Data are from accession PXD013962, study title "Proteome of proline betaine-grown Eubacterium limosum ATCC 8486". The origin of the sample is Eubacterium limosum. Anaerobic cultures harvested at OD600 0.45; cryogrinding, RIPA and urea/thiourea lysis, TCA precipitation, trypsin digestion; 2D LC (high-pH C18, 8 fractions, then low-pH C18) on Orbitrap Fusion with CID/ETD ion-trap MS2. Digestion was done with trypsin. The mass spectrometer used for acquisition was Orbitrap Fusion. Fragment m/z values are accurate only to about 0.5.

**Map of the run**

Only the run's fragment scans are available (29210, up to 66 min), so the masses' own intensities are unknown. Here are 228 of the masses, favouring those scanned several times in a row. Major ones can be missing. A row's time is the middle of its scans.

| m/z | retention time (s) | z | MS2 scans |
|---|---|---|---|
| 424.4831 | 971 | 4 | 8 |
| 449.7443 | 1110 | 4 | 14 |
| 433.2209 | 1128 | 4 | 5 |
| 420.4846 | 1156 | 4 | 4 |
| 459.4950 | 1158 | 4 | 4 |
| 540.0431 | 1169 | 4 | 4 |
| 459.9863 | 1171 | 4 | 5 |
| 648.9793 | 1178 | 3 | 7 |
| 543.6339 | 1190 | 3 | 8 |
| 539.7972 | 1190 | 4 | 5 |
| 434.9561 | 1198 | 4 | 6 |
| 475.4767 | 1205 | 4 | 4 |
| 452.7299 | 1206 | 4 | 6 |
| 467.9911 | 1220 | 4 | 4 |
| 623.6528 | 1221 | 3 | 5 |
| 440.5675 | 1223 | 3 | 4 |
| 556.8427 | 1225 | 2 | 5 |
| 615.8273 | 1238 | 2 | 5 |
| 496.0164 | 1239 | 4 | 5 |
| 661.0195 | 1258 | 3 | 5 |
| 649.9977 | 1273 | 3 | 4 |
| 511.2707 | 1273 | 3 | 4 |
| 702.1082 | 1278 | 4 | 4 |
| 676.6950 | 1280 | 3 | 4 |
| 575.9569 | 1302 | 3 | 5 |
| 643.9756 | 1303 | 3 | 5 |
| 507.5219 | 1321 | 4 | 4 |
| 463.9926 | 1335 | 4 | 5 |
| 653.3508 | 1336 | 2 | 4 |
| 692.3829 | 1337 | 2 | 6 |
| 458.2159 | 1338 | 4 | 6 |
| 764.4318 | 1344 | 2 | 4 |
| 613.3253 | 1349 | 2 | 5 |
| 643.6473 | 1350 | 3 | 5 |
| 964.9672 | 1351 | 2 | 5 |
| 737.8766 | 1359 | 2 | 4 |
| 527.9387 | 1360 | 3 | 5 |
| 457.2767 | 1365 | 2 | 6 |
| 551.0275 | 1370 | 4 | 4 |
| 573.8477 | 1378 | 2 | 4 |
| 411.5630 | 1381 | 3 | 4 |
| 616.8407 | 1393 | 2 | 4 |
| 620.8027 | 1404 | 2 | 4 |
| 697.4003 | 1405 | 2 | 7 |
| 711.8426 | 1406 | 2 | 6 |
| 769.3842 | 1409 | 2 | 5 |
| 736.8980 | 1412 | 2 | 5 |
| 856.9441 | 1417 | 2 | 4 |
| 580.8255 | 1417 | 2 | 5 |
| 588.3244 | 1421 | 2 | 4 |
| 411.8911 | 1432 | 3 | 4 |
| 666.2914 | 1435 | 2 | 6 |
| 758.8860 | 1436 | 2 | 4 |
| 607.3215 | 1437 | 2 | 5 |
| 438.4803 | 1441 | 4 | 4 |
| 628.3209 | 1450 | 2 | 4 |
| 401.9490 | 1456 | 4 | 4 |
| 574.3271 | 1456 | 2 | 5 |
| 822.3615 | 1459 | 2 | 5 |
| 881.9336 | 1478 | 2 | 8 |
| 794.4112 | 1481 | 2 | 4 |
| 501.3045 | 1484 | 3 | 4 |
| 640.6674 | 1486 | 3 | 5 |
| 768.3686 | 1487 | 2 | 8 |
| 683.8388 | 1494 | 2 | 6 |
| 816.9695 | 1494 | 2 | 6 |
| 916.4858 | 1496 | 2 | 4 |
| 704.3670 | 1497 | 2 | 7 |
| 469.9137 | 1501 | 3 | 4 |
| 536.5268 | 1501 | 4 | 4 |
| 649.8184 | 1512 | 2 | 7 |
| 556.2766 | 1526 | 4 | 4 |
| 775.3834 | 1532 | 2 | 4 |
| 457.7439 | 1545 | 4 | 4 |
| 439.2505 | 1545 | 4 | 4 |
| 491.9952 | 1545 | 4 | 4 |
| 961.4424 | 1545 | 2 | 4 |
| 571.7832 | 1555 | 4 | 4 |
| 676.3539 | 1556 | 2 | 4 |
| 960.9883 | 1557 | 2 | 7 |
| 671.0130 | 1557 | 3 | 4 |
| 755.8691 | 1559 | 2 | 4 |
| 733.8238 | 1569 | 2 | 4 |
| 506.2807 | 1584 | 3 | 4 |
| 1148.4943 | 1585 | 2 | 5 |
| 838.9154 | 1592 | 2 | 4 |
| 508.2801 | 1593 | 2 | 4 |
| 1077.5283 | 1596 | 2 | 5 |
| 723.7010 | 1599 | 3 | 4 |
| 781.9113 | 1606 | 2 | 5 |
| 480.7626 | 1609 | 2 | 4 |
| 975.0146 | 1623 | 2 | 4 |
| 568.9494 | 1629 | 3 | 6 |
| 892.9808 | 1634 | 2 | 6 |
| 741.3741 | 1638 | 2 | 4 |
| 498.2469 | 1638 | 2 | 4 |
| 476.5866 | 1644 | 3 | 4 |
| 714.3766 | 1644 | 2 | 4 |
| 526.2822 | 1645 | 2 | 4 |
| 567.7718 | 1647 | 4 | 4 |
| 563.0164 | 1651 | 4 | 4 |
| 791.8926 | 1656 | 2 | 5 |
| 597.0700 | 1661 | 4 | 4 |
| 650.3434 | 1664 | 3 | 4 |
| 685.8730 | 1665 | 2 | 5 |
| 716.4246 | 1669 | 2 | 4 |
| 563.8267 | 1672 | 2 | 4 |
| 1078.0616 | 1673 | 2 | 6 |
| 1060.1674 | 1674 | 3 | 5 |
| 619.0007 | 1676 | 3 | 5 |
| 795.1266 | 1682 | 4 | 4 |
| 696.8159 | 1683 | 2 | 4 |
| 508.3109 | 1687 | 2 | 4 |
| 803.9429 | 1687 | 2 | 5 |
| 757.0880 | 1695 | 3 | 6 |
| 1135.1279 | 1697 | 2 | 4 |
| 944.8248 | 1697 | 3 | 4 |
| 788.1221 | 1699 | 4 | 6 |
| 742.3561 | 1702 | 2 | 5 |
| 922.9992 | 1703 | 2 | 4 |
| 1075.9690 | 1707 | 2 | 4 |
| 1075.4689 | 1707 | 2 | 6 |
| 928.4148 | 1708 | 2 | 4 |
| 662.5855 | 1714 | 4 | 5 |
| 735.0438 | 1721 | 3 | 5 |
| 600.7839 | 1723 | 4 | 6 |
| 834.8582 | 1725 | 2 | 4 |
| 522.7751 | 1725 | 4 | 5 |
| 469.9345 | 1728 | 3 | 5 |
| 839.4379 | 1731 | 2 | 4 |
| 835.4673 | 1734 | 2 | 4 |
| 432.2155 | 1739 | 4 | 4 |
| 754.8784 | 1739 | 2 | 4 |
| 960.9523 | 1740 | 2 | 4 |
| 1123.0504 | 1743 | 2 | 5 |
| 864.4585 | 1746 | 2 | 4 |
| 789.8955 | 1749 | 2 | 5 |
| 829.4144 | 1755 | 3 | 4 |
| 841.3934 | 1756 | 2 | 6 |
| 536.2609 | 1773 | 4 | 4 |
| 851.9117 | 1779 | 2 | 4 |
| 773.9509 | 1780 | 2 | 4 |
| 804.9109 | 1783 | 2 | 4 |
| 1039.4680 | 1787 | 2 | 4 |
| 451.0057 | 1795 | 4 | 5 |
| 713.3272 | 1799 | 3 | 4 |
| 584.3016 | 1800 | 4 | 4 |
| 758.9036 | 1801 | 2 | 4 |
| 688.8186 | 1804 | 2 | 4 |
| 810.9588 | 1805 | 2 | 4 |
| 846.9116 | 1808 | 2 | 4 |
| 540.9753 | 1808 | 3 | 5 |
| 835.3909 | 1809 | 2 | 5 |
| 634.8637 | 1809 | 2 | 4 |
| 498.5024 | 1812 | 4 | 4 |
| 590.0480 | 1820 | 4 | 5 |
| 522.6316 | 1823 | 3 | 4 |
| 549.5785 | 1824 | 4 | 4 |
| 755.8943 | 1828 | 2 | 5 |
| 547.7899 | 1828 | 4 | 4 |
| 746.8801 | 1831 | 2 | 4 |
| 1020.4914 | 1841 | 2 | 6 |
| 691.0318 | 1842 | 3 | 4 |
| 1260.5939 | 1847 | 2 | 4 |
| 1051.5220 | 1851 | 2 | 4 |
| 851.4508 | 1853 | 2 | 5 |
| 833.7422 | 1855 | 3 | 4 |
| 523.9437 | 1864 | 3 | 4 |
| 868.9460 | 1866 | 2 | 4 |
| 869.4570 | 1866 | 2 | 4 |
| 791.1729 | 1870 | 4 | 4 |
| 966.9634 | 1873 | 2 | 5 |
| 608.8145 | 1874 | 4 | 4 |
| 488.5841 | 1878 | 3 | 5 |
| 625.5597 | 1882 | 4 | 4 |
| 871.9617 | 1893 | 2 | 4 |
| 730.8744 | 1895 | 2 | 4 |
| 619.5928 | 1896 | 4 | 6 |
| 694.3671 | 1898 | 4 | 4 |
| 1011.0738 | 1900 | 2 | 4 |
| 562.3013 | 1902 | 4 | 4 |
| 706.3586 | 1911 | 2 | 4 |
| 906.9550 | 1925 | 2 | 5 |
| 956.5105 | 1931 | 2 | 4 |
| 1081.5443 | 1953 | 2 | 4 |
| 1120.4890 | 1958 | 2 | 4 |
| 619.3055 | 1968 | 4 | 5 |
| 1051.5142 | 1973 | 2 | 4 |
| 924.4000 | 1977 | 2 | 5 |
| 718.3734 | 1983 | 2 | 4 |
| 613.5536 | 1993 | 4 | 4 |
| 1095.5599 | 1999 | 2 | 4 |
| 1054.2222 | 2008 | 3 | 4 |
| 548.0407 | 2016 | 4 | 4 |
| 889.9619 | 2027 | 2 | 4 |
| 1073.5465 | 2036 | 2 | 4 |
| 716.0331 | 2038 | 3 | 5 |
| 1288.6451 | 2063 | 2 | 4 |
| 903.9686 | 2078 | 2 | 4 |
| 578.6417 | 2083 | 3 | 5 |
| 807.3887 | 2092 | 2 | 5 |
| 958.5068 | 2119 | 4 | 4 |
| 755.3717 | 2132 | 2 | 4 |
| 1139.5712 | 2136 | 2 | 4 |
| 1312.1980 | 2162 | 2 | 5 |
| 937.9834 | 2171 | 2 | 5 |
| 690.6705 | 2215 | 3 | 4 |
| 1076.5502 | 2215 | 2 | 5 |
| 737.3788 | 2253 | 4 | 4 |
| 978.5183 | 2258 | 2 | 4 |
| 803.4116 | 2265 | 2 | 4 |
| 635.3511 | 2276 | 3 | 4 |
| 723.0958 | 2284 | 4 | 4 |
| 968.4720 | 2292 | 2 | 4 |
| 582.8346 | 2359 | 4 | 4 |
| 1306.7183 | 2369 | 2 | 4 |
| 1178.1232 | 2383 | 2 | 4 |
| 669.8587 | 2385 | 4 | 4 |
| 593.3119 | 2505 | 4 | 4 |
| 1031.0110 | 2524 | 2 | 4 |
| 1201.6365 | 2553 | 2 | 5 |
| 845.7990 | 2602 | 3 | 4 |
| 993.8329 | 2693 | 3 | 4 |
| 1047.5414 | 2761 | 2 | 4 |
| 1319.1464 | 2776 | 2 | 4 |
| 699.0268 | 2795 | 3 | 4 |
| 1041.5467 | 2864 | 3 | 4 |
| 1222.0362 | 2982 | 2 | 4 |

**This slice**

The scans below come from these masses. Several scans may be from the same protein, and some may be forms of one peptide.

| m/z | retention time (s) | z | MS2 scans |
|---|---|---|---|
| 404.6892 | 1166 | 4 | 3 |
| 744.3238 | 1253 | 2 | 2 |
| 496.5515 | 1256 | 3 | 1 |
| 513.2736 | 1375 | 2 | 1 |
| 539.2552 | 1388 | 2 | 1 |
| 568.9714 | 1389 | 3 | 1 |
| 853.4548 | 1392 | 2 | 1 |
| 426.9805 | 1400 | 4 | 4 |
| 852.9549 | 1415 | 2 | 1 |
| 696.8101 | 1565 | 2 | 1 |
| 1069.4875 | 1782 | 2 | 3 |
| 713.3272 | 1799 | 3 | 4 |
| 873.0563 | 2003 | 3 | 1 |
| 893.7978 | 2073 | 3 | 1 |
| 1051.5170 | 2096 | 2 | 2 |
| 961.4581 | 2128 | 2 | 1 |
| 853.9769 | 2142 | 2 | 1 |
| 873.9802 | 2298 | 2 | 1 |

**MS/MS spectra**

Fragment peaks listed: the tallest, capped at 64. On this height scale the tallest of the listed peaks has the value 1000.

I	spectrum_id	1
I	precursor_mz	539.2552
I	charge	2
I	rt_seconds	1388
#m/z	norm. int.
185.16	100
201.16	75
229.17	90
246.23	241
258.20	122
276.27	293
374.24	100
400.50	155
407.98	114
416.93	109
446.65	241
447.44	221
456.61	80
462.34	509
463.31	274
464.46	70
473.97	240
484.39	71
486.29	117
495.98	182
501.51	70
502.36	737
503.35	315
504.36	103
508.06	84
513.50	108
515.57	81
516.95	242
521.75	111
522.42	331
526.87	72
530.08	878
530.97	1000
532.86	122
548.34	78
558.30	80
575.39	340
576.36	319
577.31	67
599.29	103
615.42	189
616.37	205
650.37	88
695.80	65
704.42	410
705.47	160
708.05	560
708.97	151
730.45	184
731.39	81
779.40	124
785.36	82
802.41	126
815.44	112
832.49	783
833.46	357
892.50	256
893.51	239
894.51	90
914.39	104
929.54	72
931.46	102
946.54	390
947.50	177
Potential peptides:
1. MNQELWEK (confident)
Peak assignments:
b2-NH3: 229.17
b2: 246.23
y2-H2O: 258.20
y2: 276.27
b3: 374.24
y6++: 416.93
y3: 462.34
y7++: 473.97
b4-NH3: 486.29
precursor-H2O++: 530.08
y4-NH3: 558.30
y4: 575.39
b5-NH3: 599.29
b5: 616.37
y5: 704.42
y5 isotope: 705.47
b6-NH3: 785.36
b6: 802.41
y6-NH3: 815.44
y6: 832.49
y6 isotope: 833.46
b7-NH3: 914.39
y7-NH3: 929.54
b7: 931.46
y7: 946.54
y7 isotope: 947.50

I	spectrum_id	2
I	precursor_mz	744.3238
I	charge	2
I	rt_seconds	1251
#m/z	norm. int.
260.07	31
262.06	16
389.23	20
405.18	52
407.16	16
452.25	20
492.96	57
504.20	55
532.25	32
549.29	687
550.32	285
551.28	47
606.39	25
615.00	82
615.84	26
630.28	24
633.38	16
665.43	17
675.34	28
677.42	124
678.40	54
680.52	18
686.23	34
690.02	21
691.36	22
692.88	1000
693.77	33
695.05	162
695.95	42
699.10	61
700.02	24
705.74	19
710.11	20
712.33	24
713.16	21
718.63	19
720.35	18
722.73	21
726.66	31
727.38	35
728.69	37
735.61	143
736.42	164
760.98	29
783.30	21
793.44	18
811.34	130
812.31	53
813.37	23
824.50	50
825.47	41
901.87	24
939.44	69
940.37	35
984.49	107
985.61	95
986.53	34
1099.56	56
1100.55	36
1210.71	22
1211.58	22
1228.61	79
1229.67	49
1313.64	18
Potential peptides:
1. VC[Carbamidomethyl]EDC[Carbamidomethyl]FKPYNR (confident)
Peak assignments:
b2: 260.07
b3: 389.23
y3: 452.25
y7++: 492.96
b4: 504.20
y4-NH3: 532.25
y4: 549.29
y9++: 615.00
y5: 677.42
y5 isotope: 678.40
y10++: 695.05
precursor-H2O++: 735.61
a6: 783.30
b6: 811.34
b6 isotope: 812.31
y6: 824.50
b7: 939.44
b7 isotope: 940.37
y7: 984.49
y8: 1099.56
y8 isotope: 1100.55
y9: 1228.61
y9 isotope: 1229.67
b10: 1313.64

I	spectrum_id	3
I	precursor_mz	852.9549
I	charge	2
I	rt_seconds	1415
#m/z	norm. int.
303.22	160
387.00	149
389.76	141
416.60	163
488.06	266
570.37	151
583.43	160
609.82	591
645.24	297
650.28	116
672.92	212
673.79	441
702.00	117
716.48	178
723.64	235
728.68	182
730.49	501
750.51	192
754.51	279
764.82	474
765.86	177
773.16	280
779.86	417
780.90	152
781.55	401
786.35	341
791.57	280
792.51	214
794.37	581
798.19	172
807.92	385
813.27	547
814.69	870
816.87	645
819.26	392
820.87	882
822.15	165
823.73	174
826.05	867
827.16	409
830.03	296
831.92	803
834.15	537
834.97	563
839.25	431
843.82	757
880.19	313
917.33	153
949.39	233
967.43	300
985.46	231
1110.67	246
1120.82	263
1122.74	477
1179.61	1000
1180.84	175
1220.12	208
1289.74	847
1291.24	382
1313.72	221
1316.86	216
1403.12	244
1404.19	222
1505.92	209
Potential peptides:
1. AVAFHGHAC[Carbamidomethyl]PGLAIGVK (confident)
Peak assignments:
y3: 303.22
y4: 416.60
b6: 583.43
b14++: 702.00
b15++: 730.49
y8: 754.51
b8: 791.57
precursor-H2O++: 843.82
y10: 985.46
y11: 1122.74
y12: 1179.61
b13: 1289.74
y13: 1316.86

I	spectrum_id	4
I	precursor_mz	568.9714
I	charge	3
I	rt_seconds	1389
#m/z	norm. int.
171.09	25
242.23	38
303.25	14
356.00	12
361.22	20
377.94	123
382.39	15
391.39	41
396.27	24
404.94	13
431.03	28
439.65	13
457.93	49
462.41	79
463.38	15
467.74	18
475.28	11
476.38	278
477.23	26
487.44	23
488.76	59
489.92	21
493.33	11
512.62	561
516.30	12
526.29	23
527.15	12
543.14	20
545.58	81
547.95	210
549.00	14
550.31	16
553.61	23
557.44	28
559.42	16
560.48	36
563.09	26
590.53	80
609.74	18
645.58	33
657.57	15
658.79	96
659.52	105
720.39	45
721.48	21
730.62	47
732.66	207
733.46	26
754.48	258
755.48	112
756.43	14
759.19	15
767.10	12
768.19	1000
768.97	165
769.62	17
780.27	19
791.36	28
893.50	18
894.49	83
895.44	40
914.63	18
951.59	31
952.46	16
Same neutral mass as scan 3, in a different charge state and at about the same time. The peaks in common include scan 3's b8, b15++ and y8.
Potential peptides:
1. AVAFHGHAC[Carbamidomethyl]PGLAIGVK (confident)
Peak assignments:
b2: 171.09
b3: 242.23
y8++: 377.94
b8++: 396.27
y9++: 457.93
b9++: 476.38
y5: 487.44
y15+++: 512.62
b5: 526.29
y16+++: 545.58
y12++: 590.53
b13++: 645.58
y13++: 658.79
b7: 720.39
b7 isotope: 721.48
b15++: 730.62
y14++: 732.66
y8: 754.48
y8 isotope: 755.48
y15++: 768.19
b8: 791.36
b9: 951.59
b9 isotope: 952.46

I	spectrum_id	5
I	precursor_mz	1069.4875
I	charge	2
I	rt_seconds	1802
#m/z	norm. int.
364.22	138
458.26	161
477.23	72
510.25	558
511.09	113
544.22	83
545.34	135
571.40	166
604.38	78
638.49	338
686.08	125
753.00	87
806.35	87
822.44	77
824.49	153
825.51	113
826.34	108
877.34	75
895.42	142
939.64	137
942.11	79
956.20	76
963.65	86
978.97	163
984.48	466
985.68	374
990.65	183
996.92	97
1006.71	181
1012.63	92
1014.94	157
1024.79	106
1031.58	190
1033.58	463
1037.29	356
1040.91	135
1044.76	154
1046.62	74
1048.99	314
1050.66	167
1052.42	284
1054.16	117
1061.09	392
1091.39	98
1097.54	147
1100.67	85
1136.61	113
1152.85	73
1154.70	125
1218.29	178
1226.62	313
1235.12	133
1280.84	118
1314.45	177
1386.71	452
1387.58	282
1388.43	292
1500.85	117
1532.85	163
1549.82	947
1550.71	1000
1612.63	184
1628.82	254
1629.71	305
Potential peptides:
1. IFNTIYC[Carbamidomethyl]ELC[Carbamidomethyl]GEGAPEHK (confident)
Peak assignments:
b4-H2O: 458.26
y4: 510.25
y4 isotope: 511.09
b5-H2O: 571.40
y6: 638.49
y8: 824.49
b7-NH3: 895.42
y16++: 939.64
y9: 984.48
y9 isotope: 985.68
y10: 1097.54
b9-H2O: 1136.61
b9: 1154.70
y11: 1226.62
y12: 1386.71
y12 isotope: 1387.58
b12: 1500.85
y13: 1549.82
y13 isotope: 1550.71
b14: 1628.82
b14 isotope: 1629.71

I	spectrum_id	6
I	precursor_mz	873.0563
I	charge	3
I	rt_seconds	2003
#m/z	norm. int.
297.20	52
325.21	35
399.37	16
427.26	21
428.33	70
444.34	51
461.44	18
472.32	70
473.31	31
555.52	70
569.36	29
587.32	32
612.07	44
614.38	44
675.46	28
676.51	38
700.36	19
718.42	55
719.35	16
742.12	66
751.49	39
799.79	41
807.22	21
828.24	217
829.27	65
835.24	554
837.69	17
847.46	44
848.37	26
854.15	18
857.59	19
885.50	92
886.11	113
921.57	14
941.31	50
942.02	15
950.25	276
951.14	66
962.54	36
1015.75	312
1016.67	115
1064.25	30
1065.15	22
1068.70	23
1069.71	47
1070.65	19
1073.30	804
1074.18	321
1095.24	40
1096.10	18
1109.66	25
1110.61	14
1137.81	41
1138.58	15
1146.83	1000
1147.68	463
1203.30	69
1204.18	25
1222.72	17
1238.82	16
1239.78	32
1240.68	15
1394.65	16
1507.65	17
Potential peptides: unassigned

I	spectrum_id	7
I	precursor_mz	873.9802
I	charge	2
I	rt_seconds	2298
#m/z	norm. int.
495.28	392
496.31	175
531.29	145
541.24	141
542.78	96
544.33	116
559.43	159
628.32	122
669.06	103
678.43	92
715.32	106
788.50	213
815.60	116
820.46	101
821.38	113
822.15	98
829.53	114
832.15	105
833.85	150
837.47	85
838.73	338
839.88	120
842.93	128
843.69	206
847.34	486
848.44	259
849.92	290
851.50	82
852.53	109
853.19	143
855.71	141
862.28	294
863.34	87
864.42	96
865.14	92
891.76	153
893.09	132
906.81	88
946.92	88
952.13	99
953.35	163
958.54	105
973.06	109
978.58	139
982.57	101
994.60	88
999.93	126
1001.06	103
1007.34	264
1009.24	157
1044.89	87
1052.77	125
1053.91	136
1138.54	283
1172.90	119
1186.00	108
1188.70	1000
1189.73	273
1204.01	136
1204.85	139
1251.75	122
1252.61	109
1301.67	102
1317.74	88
Potential peptides:
1. GLGFALPLSAFEIQQR (fairly confident)
Peak assignments:
y4: 544.33
b6: 559.43
y6: 820.46
b9-H2O: 838.73
b9-H2O isotope: 839.88
precursor-H2O++: 865.14
y8: 978.58
y10: 1188.70
y10 isotope: 1189.73
y11: 1301.67

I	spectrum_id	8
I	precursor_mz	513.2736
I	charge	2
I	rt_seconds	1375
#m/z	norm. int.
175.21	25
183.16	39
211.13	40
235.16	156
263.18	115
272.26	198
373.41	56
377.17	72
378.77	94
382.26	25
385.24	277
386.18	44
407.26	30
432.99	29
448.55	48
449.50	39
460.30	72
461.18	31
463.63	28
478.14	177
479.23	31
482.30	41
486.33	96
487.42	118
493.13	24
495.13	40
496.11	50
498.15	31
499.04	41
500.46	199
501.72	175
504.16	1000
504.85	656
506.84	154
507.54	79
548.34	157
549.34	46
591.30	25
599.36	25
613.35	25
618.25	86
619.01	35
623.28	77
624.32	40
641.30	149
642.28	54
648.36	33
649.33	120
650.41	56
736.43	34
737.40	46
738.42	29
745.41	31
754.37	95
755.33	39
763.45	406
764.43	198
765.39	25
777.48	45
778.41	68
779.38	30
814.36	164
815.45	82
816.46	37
Potential peptides:
1. VYNTYIPR (confident)
Peak assignments:
y1: 175.21
a2: 235.16
b2: 263.18
y2: 272.26
b3: 377.17
y3: 385.24
y3 isotope: 386.18
b4-H2O: 460.30
b4: 478.14
b4 isotope: 479.23
precursor-H2O++: 504.16
y4: 548.34
y4 isotope: 549.34
a5: 613.35
b5-H2O: 623.28
b5: 641.30
b5 isotope: 642.28
y5: 649.33
y5 isotope: 650.41
b6-H2O: 736.43
b6-NH3: 737.40
y6-H2O: 745.41
b6: 754.37
b6 isotope: 755.33
y6: 763.45
y6 isotope: 764.43

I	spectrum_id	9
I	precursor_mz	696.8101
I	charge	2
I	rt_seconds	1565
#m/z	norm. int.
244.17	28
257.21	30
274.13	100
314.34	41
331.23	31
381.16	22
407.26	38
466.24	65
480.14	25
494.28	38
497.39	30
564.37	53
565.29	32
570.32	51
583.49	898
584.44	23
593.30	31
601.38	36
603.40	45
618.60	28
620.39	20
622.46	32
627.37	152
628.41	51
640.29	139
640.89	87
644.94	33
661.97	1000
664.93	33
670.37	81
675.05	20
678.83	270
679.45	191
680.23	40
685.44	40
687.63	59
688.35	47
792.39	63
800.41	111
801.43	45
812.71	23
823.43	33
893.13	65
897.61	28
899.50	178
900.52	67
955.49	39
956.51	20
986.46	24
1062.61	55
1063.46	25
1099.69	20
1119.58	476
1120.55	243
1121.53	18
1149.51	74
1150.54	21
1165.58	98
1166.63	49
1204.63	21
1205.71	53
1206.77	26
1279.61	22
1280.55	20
Potential peptides:
1. IC[Carbamidomethyl]GYVDDYYPK (confident)
Peak assignments:
y2: 244.17
b2: 274.13
b3: 331.23
y3: 407.26
a4: 466.24
b4: 494.28
y4: 570.32
b5: 593.30
y10++: 640.29
y5: 685.44
y6: 800.41
y6 isotope: 801.43
b7: 823.43
y7: 899.50
y7 isotope: 900.52
b8: 986.46
y8: 1062.61
y8 isotope: 1063.46
y9: 1119.58
y9 isotope: 1120.55
b9: 1149.51
b9 isotope: 1150.54
y10: 1279.61
y10 isotope: 1280.55

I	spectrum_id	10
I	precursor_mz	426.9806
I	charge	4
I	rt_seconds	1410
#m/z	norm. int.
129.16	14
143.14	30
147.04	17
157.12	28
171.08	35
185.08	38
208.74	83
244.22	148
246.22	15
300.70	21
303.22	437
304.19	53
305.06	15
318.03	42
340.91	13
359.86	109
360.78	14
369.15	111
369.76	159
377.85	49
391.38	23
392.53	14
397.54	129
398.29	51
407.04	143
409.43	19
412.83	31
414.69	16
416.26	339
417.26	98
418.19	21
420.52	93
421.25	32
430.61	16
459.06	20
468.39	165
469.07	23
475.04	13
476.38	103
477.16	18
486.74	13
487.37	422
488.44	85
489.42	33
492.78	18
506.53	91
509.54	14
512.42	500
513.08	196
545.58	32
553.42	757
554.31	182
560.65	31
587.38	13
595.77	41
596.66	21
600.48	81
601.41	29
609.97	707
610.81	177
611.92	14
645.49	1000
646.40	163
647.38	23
Same neutral mass as scan 4, in a different charge state and at about the same time. Recurring here: that scan's b2, b9++, b13++, y5, y8++ and y15+++.
Potential peptides:
1. AVAFHGHAC[Carbamidomethyl]PGLAIGVK (confident)
Peak assignments:
a2: 143.14
b2: 171.08
y4++: 208.74
y5++: 244.22
y3: 303.22
y8++: 377.85
b12+++: 407.04
y4: 416.26
y4 isotope: 417.26
b14+++: 468.39
b9++: 476.38
y5: 487.37
y5 isotope: 488.44
y15+++: 512.42
b11++: 553.42
y6: 600.48
y6 isotope: 601.41
b12++: 609.97
b13++: 645.49

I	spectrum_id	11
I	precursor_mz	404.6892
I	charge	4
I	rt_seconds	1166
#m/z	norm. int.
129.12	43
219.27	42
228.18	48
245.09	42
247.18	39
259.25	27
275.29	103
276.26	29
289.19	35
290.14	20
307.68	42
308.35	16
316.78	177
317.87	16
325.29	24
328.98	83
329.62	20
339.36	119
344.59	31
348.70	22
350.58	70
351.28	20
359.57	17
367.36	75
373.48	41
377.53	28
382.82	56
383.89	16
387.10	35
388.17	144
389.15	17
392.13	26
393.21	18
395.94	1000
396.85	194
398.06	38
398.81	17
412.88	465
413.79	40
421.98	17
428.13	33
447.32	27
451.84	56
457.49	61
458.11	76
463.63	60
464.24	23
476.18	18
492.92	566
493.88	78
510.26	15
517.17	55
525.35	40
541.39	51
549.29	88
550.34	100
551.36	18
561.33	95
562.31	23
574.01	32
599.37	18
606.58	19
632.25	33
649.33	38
Compared with scan 2, the neutral mass is about 128.09 Da heavier. The peaks in common include scan 2's y4 and y7++. Moved by the same mass: scan 2's b2 to 388.17 (b3 here), b3 to 517.17 (b4 here), b4 to 632.25 (b5 here).
Potential peptides:
1. KVC[Carbamidomethyl]EDC[Carbamidomethyl]FKPYNR (confident)
Peak assignments:
b2: 228.18
y4++: 275.29
y2: 289.19
b5++: 316.78
y7+++: 328.98
y5++: 339.36
b3: 388.17
b3 isotope: 389.15
y6++: 412.88
y7++: 492.92
b4: 517.17
y4: 549.29
y8++: 550.34
b5: 632.25

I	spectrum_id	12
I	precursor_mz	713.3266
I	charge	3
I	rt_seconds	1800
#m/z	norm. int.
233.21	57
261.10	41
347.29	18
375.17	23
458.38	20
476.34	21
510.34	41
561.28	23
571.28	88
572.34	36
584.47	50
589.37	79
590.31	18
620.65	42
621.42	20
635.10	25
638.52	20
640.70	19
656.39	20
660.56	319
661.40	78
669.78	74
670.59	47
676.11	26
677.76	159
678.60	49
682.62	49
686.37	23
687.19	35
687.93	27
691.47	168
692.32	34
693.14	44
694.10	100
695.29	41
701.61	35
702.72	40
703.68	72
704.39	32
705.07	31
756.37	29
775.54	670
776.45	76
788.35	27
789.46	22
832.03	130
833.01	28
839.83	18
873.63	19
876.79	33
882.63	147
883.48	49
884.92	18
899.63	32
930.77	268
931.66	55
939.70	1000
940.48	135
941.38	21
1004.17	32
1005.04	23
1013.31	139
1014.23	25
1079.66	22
Potential peptides:
1. IFNTIYC[Carbamidomethyl]ELC[Carbamidomethyl]GEGAPEHK (fairly confident)
Peak assignments:
a2: 233.21
b2: 261.10
b3: 375.17
b4: 476.34
y4: 510.34
b5-H2O: 571.28
b5: 589.37
b5 isotope: 590.31
b11-H2O++ or b11-NH3++: 677.76
b11++: 686.37
y12++: 694.10
y13++: 775.54
y14++: 832.03
y15++: 882.63
y16-H2O++ or y16-NH3++: 930.77
y16++: 939.70
y17++: 1013.31

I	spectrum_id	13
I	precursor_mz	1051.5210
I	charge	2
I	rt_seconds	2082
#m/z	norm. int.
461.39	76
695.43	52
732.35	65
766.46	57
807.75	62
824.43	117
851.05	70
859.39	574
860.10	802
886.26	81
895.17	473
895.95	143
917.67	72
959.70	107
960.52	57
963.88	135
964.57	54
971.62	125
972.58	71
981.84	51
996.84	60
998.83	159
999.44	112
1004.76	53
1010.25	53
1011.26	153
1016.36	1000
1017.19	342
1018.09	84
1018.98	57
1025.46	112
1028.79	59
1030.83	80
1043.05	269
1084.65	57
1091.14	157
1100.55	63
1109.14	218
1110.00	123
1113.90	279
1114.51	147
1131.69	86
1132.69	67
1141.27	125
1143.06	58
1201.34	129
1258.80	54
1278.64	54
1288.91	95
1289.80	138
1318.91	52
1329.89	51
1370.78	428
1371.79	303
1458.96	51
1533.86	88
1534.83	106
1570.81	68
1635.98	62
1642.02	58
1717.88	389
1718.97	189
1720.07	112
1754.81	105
Potential peptides:
1. LAEAPSYGQTIFEYAINSK (confident)
Peak assignments:
y4: 461.39
y6: 695.43
b7: 732.35
y7: 824.43
y15++: 859.39
y16-H2O++: 886.26
y16++: 895.17
b9: 917.67
y17++: 959.70
y8: 971.62
y8 isotope: 972.58
y9: 1084.65
b11-NH3: 1114.51
b11: 1131.69
b11 isotope: 1132.69
b12: 1278.64
y12: 1370.78
y12 isotope: 1371.79
y13: 1533.86
b14: 1570.81
b15: 1642.02
y15: 1717.88
y15 isotope: 1718.97
b16: 1754.81

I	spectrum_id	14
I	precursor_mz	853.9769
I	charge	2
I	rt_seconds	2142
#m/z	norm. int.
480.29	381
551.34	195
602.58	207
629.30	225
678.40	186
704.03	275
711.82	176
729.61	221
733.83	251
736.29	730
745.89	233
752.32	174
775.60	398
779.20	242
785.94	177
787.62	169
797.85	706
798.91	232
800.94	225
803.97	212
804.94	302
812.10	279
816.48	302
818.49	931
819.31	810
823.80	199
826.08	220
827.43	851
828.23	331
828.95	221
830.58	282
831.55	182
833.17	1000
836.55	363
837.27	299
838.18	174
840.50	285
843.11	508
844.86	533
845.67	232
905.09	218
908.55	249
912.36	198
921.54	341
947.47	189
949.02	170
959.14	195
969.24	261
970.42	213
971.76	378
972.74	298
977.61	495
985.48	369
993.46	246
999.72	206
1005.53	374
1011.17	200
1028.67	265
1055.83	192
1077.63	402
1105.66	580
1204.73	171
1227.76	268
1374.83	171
Potential peptides:
1. YIIIVGAGALGQAFADK (confident)
Peak assignments:
y4: 480.29
y5: 551.34
b5: 602.58
b8: 787.62
a9: 830.58
b9-H2O: 840.50
precursor-H2O++: 844.86
b10: 971.76
b10 isotope: 972.74
y10: 977.61
b11: 1028.67
y12: 1105.66
y13: 1204.73
b13: 1227.76
b14: 1374.83

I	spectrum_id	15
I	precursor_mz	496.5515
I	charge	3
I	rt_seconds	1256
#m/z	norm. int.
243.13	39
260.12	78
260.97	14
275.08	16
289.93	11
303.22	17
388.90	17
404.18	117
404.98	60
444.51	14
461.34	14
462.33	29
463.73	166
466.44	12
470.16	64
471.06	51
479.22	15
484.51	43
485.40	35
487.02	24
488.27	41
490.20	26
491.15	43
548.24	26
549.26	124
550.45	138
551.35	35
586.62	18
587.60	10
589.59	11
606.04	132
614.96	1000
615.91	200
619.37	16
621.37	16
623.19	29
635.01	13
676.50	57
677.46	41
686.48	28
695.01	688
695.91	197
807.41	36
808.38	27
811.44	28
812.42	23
Same neutral mass as scan 2, at another charge and at about the same time. Shared peaks include that scan's b2, b6, y4, y9++ and y10++.
Potential peptides:
1. VC[Carbamidomethyl]EDC[Carbamidomethyl]FKPYNR (confident)
Peak assignments:
b2: 260.12
y10+++: 463.73
b7++: 470.16
y4: 549.26
y8++: 550.45
y9-H2O++: 606.04
y9++: 614.96
y10++: 695.01
b6: 811.44

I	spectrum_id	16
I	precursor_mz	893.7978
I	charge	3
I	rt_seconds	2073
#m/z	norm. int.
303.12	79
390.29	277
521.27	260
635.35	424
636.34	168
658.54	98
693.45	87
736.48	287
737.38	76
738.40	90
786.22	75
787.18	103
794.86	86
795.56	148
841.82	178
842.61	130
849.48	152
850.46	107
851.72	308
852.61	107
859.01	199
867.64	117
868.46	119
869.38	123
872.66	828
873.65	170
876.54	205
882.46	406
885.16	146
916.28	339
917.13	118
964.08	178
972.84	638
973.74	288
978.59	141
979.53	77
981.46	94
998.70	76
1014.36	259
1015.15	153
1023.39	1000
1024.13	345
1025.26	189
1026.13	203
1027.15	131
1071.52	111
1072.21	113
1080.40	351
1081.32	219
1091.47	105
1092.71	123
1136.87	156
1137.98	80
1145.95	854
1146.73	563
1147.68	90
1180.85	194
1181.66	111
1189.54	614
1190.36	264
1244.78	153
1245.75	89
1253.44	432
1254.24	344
Potential peptides:
1. NLHILPSNLELAGSEIELTNMSQR (fairly confident)
Peak assignments:
y2: 303.12
y3: 390.29
y4: 521.27
y5: 635.35
y5 isotope: 636.34
b12++: 658.54
y6: 736.48
y6 isotope: 737.38
b15-H2O++: 786.22
b15++: 794.86
y7: 849.48
y7 isotope: 850.46
b16++: 851.72
b17++: 916.28
b18++: 972.84
y8: 978.59
y8 isotope: 979.53
b19++: 1023.39
b20++: 1080.40
y9: 1091.47
b21-H2O++: 1136.87
b21++: 1145.95
b22++: 1189.54
b11: 1244.78
b11 isotope: 1245.75
b23++: 1253.44

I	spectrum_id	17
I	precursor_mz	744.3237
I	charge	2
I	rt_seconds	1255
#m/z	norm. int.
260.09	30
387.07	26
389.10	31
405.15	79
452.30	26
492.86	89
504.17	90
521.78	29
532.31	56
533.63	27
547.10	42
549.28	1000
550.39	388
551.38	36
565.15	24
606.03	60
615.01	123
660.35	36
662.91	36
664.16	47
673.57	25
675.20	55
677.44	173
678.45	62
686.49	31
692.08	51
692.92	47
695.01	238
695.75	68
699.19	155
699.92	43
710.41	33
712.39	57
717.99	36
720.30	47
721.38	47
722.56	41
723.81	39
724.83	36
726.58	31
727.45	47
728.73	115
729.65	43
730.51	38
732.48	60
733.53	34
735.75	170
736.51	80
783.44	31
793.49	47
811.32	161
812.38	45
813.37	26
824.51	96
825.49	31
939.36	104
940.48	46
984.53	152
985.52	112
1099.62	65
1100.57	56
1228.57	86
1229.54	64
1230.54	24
Same neutral mass as scan 15, in a different charge state and at about the same time. Recurring here: that scan's b2, b6, y4, y9++ and y10++.
Potential peptides:
1. VC[Carbamidomethyl]EDC[Carbamidomethyl]FKPYNR (confident)
Peak assignments:
b2: 260.09
b3: 389.10
y3: 452.30
y7++: 492.86
b4: 504.17
y4-NH3: 532.31
y4: 549.28
y4 isotope: 550.39
y9++: 615.01
y5-NH3: 660.35
b5: 664.16
y5: 677.44
y5 isotope: 678.45
y10++: 695.01
b6: 811.32
b6 isotope: 812.38
y6: 824.51
y6 isotope: 825.49
b7: 939.36
b7 isotope: 940.48
y7: 984.53
y7 isotope: 985.52
y8: 1099.62
y8 isotope: 1100.57
y9: 1228.57
y9 isotope: 1229.54

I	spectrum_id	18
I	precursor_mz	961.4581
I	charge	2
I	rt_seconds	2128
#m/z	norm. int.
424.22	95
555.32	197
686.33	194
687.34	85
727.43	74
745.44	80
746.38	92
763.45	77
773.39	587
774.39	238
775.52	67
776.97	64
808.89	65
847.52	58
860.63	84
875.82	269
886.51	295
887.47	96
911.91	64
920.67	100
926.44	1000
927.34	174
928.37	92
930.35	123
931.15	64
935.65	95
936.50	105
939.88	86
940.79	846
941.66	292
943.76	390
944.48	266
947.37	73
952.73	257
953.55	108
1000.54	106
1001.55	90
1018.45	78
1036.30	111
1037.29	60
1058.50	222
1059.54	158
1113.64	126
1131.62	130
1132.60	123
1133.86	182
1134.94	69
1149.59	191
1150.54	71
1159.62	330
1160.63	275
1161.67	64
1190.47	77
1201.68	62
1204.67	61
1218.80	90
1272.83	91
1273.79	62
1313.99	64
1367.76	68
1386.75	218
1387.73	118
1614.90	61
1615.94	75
Potential peptides:
1. TTTTMNLTTALSMMNYK (confident)
Peak assignments:
y3: 424.22
y4: 555.32
y5: 686.33
y5 isotope: 687.34
b7-H2O: 745.44
b7-NH3: 746.38
b7: 763.45
y6: 773.39
y6 isotope: 774.39
b8-NH3: 847.52
y15++: 860.63
y7: 886.51
y7 isotope: 887.47
b9-H2O: 947.37
precursor-H2O++: 952.73
b10-H2O: 1018.45
y9: 1058.50
y9 isotope: 1059.54
b11-H2O: 1131.62
b11: 1149.59
b11 isotope: 1150.54
y10: 1159.62
y10 isotope: 1160.63
y11: 1272.83
y11 isotope: 1273.79
b13: 1367.76
y12: 1386.75
y12 isotope: 1387.73

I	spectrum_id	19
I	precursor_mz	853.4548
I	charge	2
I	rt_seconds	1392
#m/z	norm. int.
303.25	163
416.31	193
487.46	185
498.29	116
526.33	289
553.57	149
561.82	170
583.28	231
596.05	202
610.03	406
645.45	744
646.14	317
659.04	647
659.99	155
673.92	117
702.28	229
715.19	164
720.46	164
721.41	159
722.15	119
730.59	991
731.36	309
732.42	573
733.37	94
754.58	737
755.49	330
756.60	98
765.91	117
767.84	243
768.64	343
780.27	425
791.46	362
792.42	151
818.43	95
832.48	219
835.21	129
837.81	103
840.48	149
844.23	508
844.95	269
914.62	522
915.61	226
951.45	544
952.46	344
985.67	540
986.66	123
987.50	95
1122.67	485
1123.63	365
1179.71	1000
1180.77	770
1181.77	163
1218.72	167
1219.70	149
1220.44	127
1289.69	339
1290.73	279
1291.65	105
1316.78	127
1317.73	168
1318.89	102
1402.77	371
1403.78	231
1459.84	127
Potential peptides:
1. AVAFHGHAC[Carbamidomethyl]PGLAIGVK with an M+1 precursor (confident)
Peak assignments:
y3: 303.25
y4: 416.31
y5: 487.46
a5: 498.29
b5: 526.33
y11++: 561.82
b6: 583.28
b12++: 610.03
b13++: 645.45
y13++: 659.04
b7: 720.46
b15++: 730.59
y14++: 732.42
y8: 754.58
y8 isotope: 755.49
b8: 791.46
b8 isotope: 792.42
precursor-H2O++: 844.23
y9: 914.62
y9 isotope: 915.61
b9: 951.45
b9 isotope: 952.46
y10: 985.67
y10 isotope: 986.66
y11: 1122.67
y11 isotope: 1123.63
y12: 1179.71
y12 isotope: 1180.77
b12: 1218.72
b12 isotope: 1219.70
b13: 1289.69
b13 isotope: 1290.73
y13: 1316.78
b14: 1402.77
b14 isotope: 1403.78
b15: 1459.84

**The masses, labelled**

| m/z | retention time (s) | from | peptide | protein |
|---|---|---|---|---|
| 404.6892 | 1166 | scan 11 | KVC[Carbamidomethyl]EDC[Carbamidomethyl]FKPYNR | FmdE family protein (A0ABT5UNB1) |
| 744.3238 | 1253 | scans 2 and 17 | VC[Carbamidomethyl]EDC[Carbamidomethyl]FKPYNR | FmdE family protein (A0ABT5UNB1) |
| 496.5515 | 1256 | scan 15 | VC[Carbamidomethyl]EDC[Carbamidomethyl]FKPYNR | FmdE family protein (A0ABT5UNB1) |
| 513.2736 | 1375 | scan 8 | VYNTYIPR | Sporulation initiation inhibitor protein Soj (A0AAC9QYL3) |
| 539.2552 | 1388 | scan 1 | MNQELWEK | FmdE family protein (A0ABT5UNB1) |
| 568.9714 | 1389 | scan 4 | AVAFHGHAC[Carbamidomethyl]PGLAIGVK | FmdE family protein (A0ABT5UNB1) |
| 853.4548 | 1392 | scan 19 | AVAFHGHAC[Carbamidomethyl]PGLAIGVK with an M+1 precursor | FmdE family protein (A0ABT5UNB1) |
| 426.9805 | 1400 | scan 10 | AVAFHGHAC[Carbamidomethyl]PGLAIGVK | FmdE family protein (A0ABT5UNB1) |
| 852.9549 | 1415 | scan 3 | AVAFHGHAC[Carbamidomethyl]PGLAIGVK | FmdE family protein (A0ABT5UNB1) |
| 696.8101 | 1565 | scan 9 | IC[Carbamidomethyl]GYVDDYYPK | Undecaprenyl-phosphate glucose phosphotransferase (A0AAC9W2U2) |
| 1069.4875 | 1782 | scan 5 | IFNTIYC[Carbamidomethyl]ELC[Carbamidomethyl]GEGAPEHK | FmdE family protein (A0ABT5UNB1) |
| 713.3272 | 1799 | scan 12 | IFNTIYC[Carbamidomethyl]ELC[Carbamidomethyl]GEGAPEHK | FmdE family protein (A0ABT5UNB1) |
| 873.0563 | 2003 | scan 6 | unknown | - |
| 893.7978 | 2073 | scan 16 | NLHILPSNLELAGSEIELTNMSQR | Sporulation initiation inhibitor protein Soj (A0AAC9QYL3) |
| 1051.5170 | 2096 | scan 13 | LAEAPSYGQTIFEYAINSK | Sporulation initiation inhibitor protein Soj (A0AAC9QYL3) |
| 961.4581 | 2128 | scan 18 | TTTTMNLTTALSMMNYK | Sporulation initiation inhibitor protein Soj (A0AAC9QYL3) |
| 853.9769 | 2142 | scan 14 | YIIIVGAGALGQAFADK | Undecaprenyl-phosphate glucose phosphotransferase (A0AAC9W2U2) |
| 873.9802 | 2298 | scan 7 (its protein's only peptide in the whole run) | GLGFALPLSAFEIQQR | 4'-phosphopantetheinyl transferase domain-containing protein (A0AAC9W296) (rests on one peptide) |

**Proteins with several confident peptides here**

- Scans 1, 2, 3, 4, 5, 10, 11, 12, 15, 17 and 19: 5 peptides of FmdE family protein (PTZ04_09195, A0ABT5UNB1). These scans cover residues 1-25, 136-153 and 161-172 of its 174 residues.
- Scans 8, 13, 16 and 18: 4 peptides of Sporulation initiation inhibitor protein Soj (B2M23_03135, A0AAC9QYL3). These scans cover residues 17-33, 81-104, 208-215 and 219-237 of its 254 residues.
- Scans 9 and 14: 2 peptides of Undecaprenyl-phosphate glucose phosphotransferase (B2M23_07285, A0AAC9W2U2). These scans cover residues 148-164 and 175-185 of its 465 residues.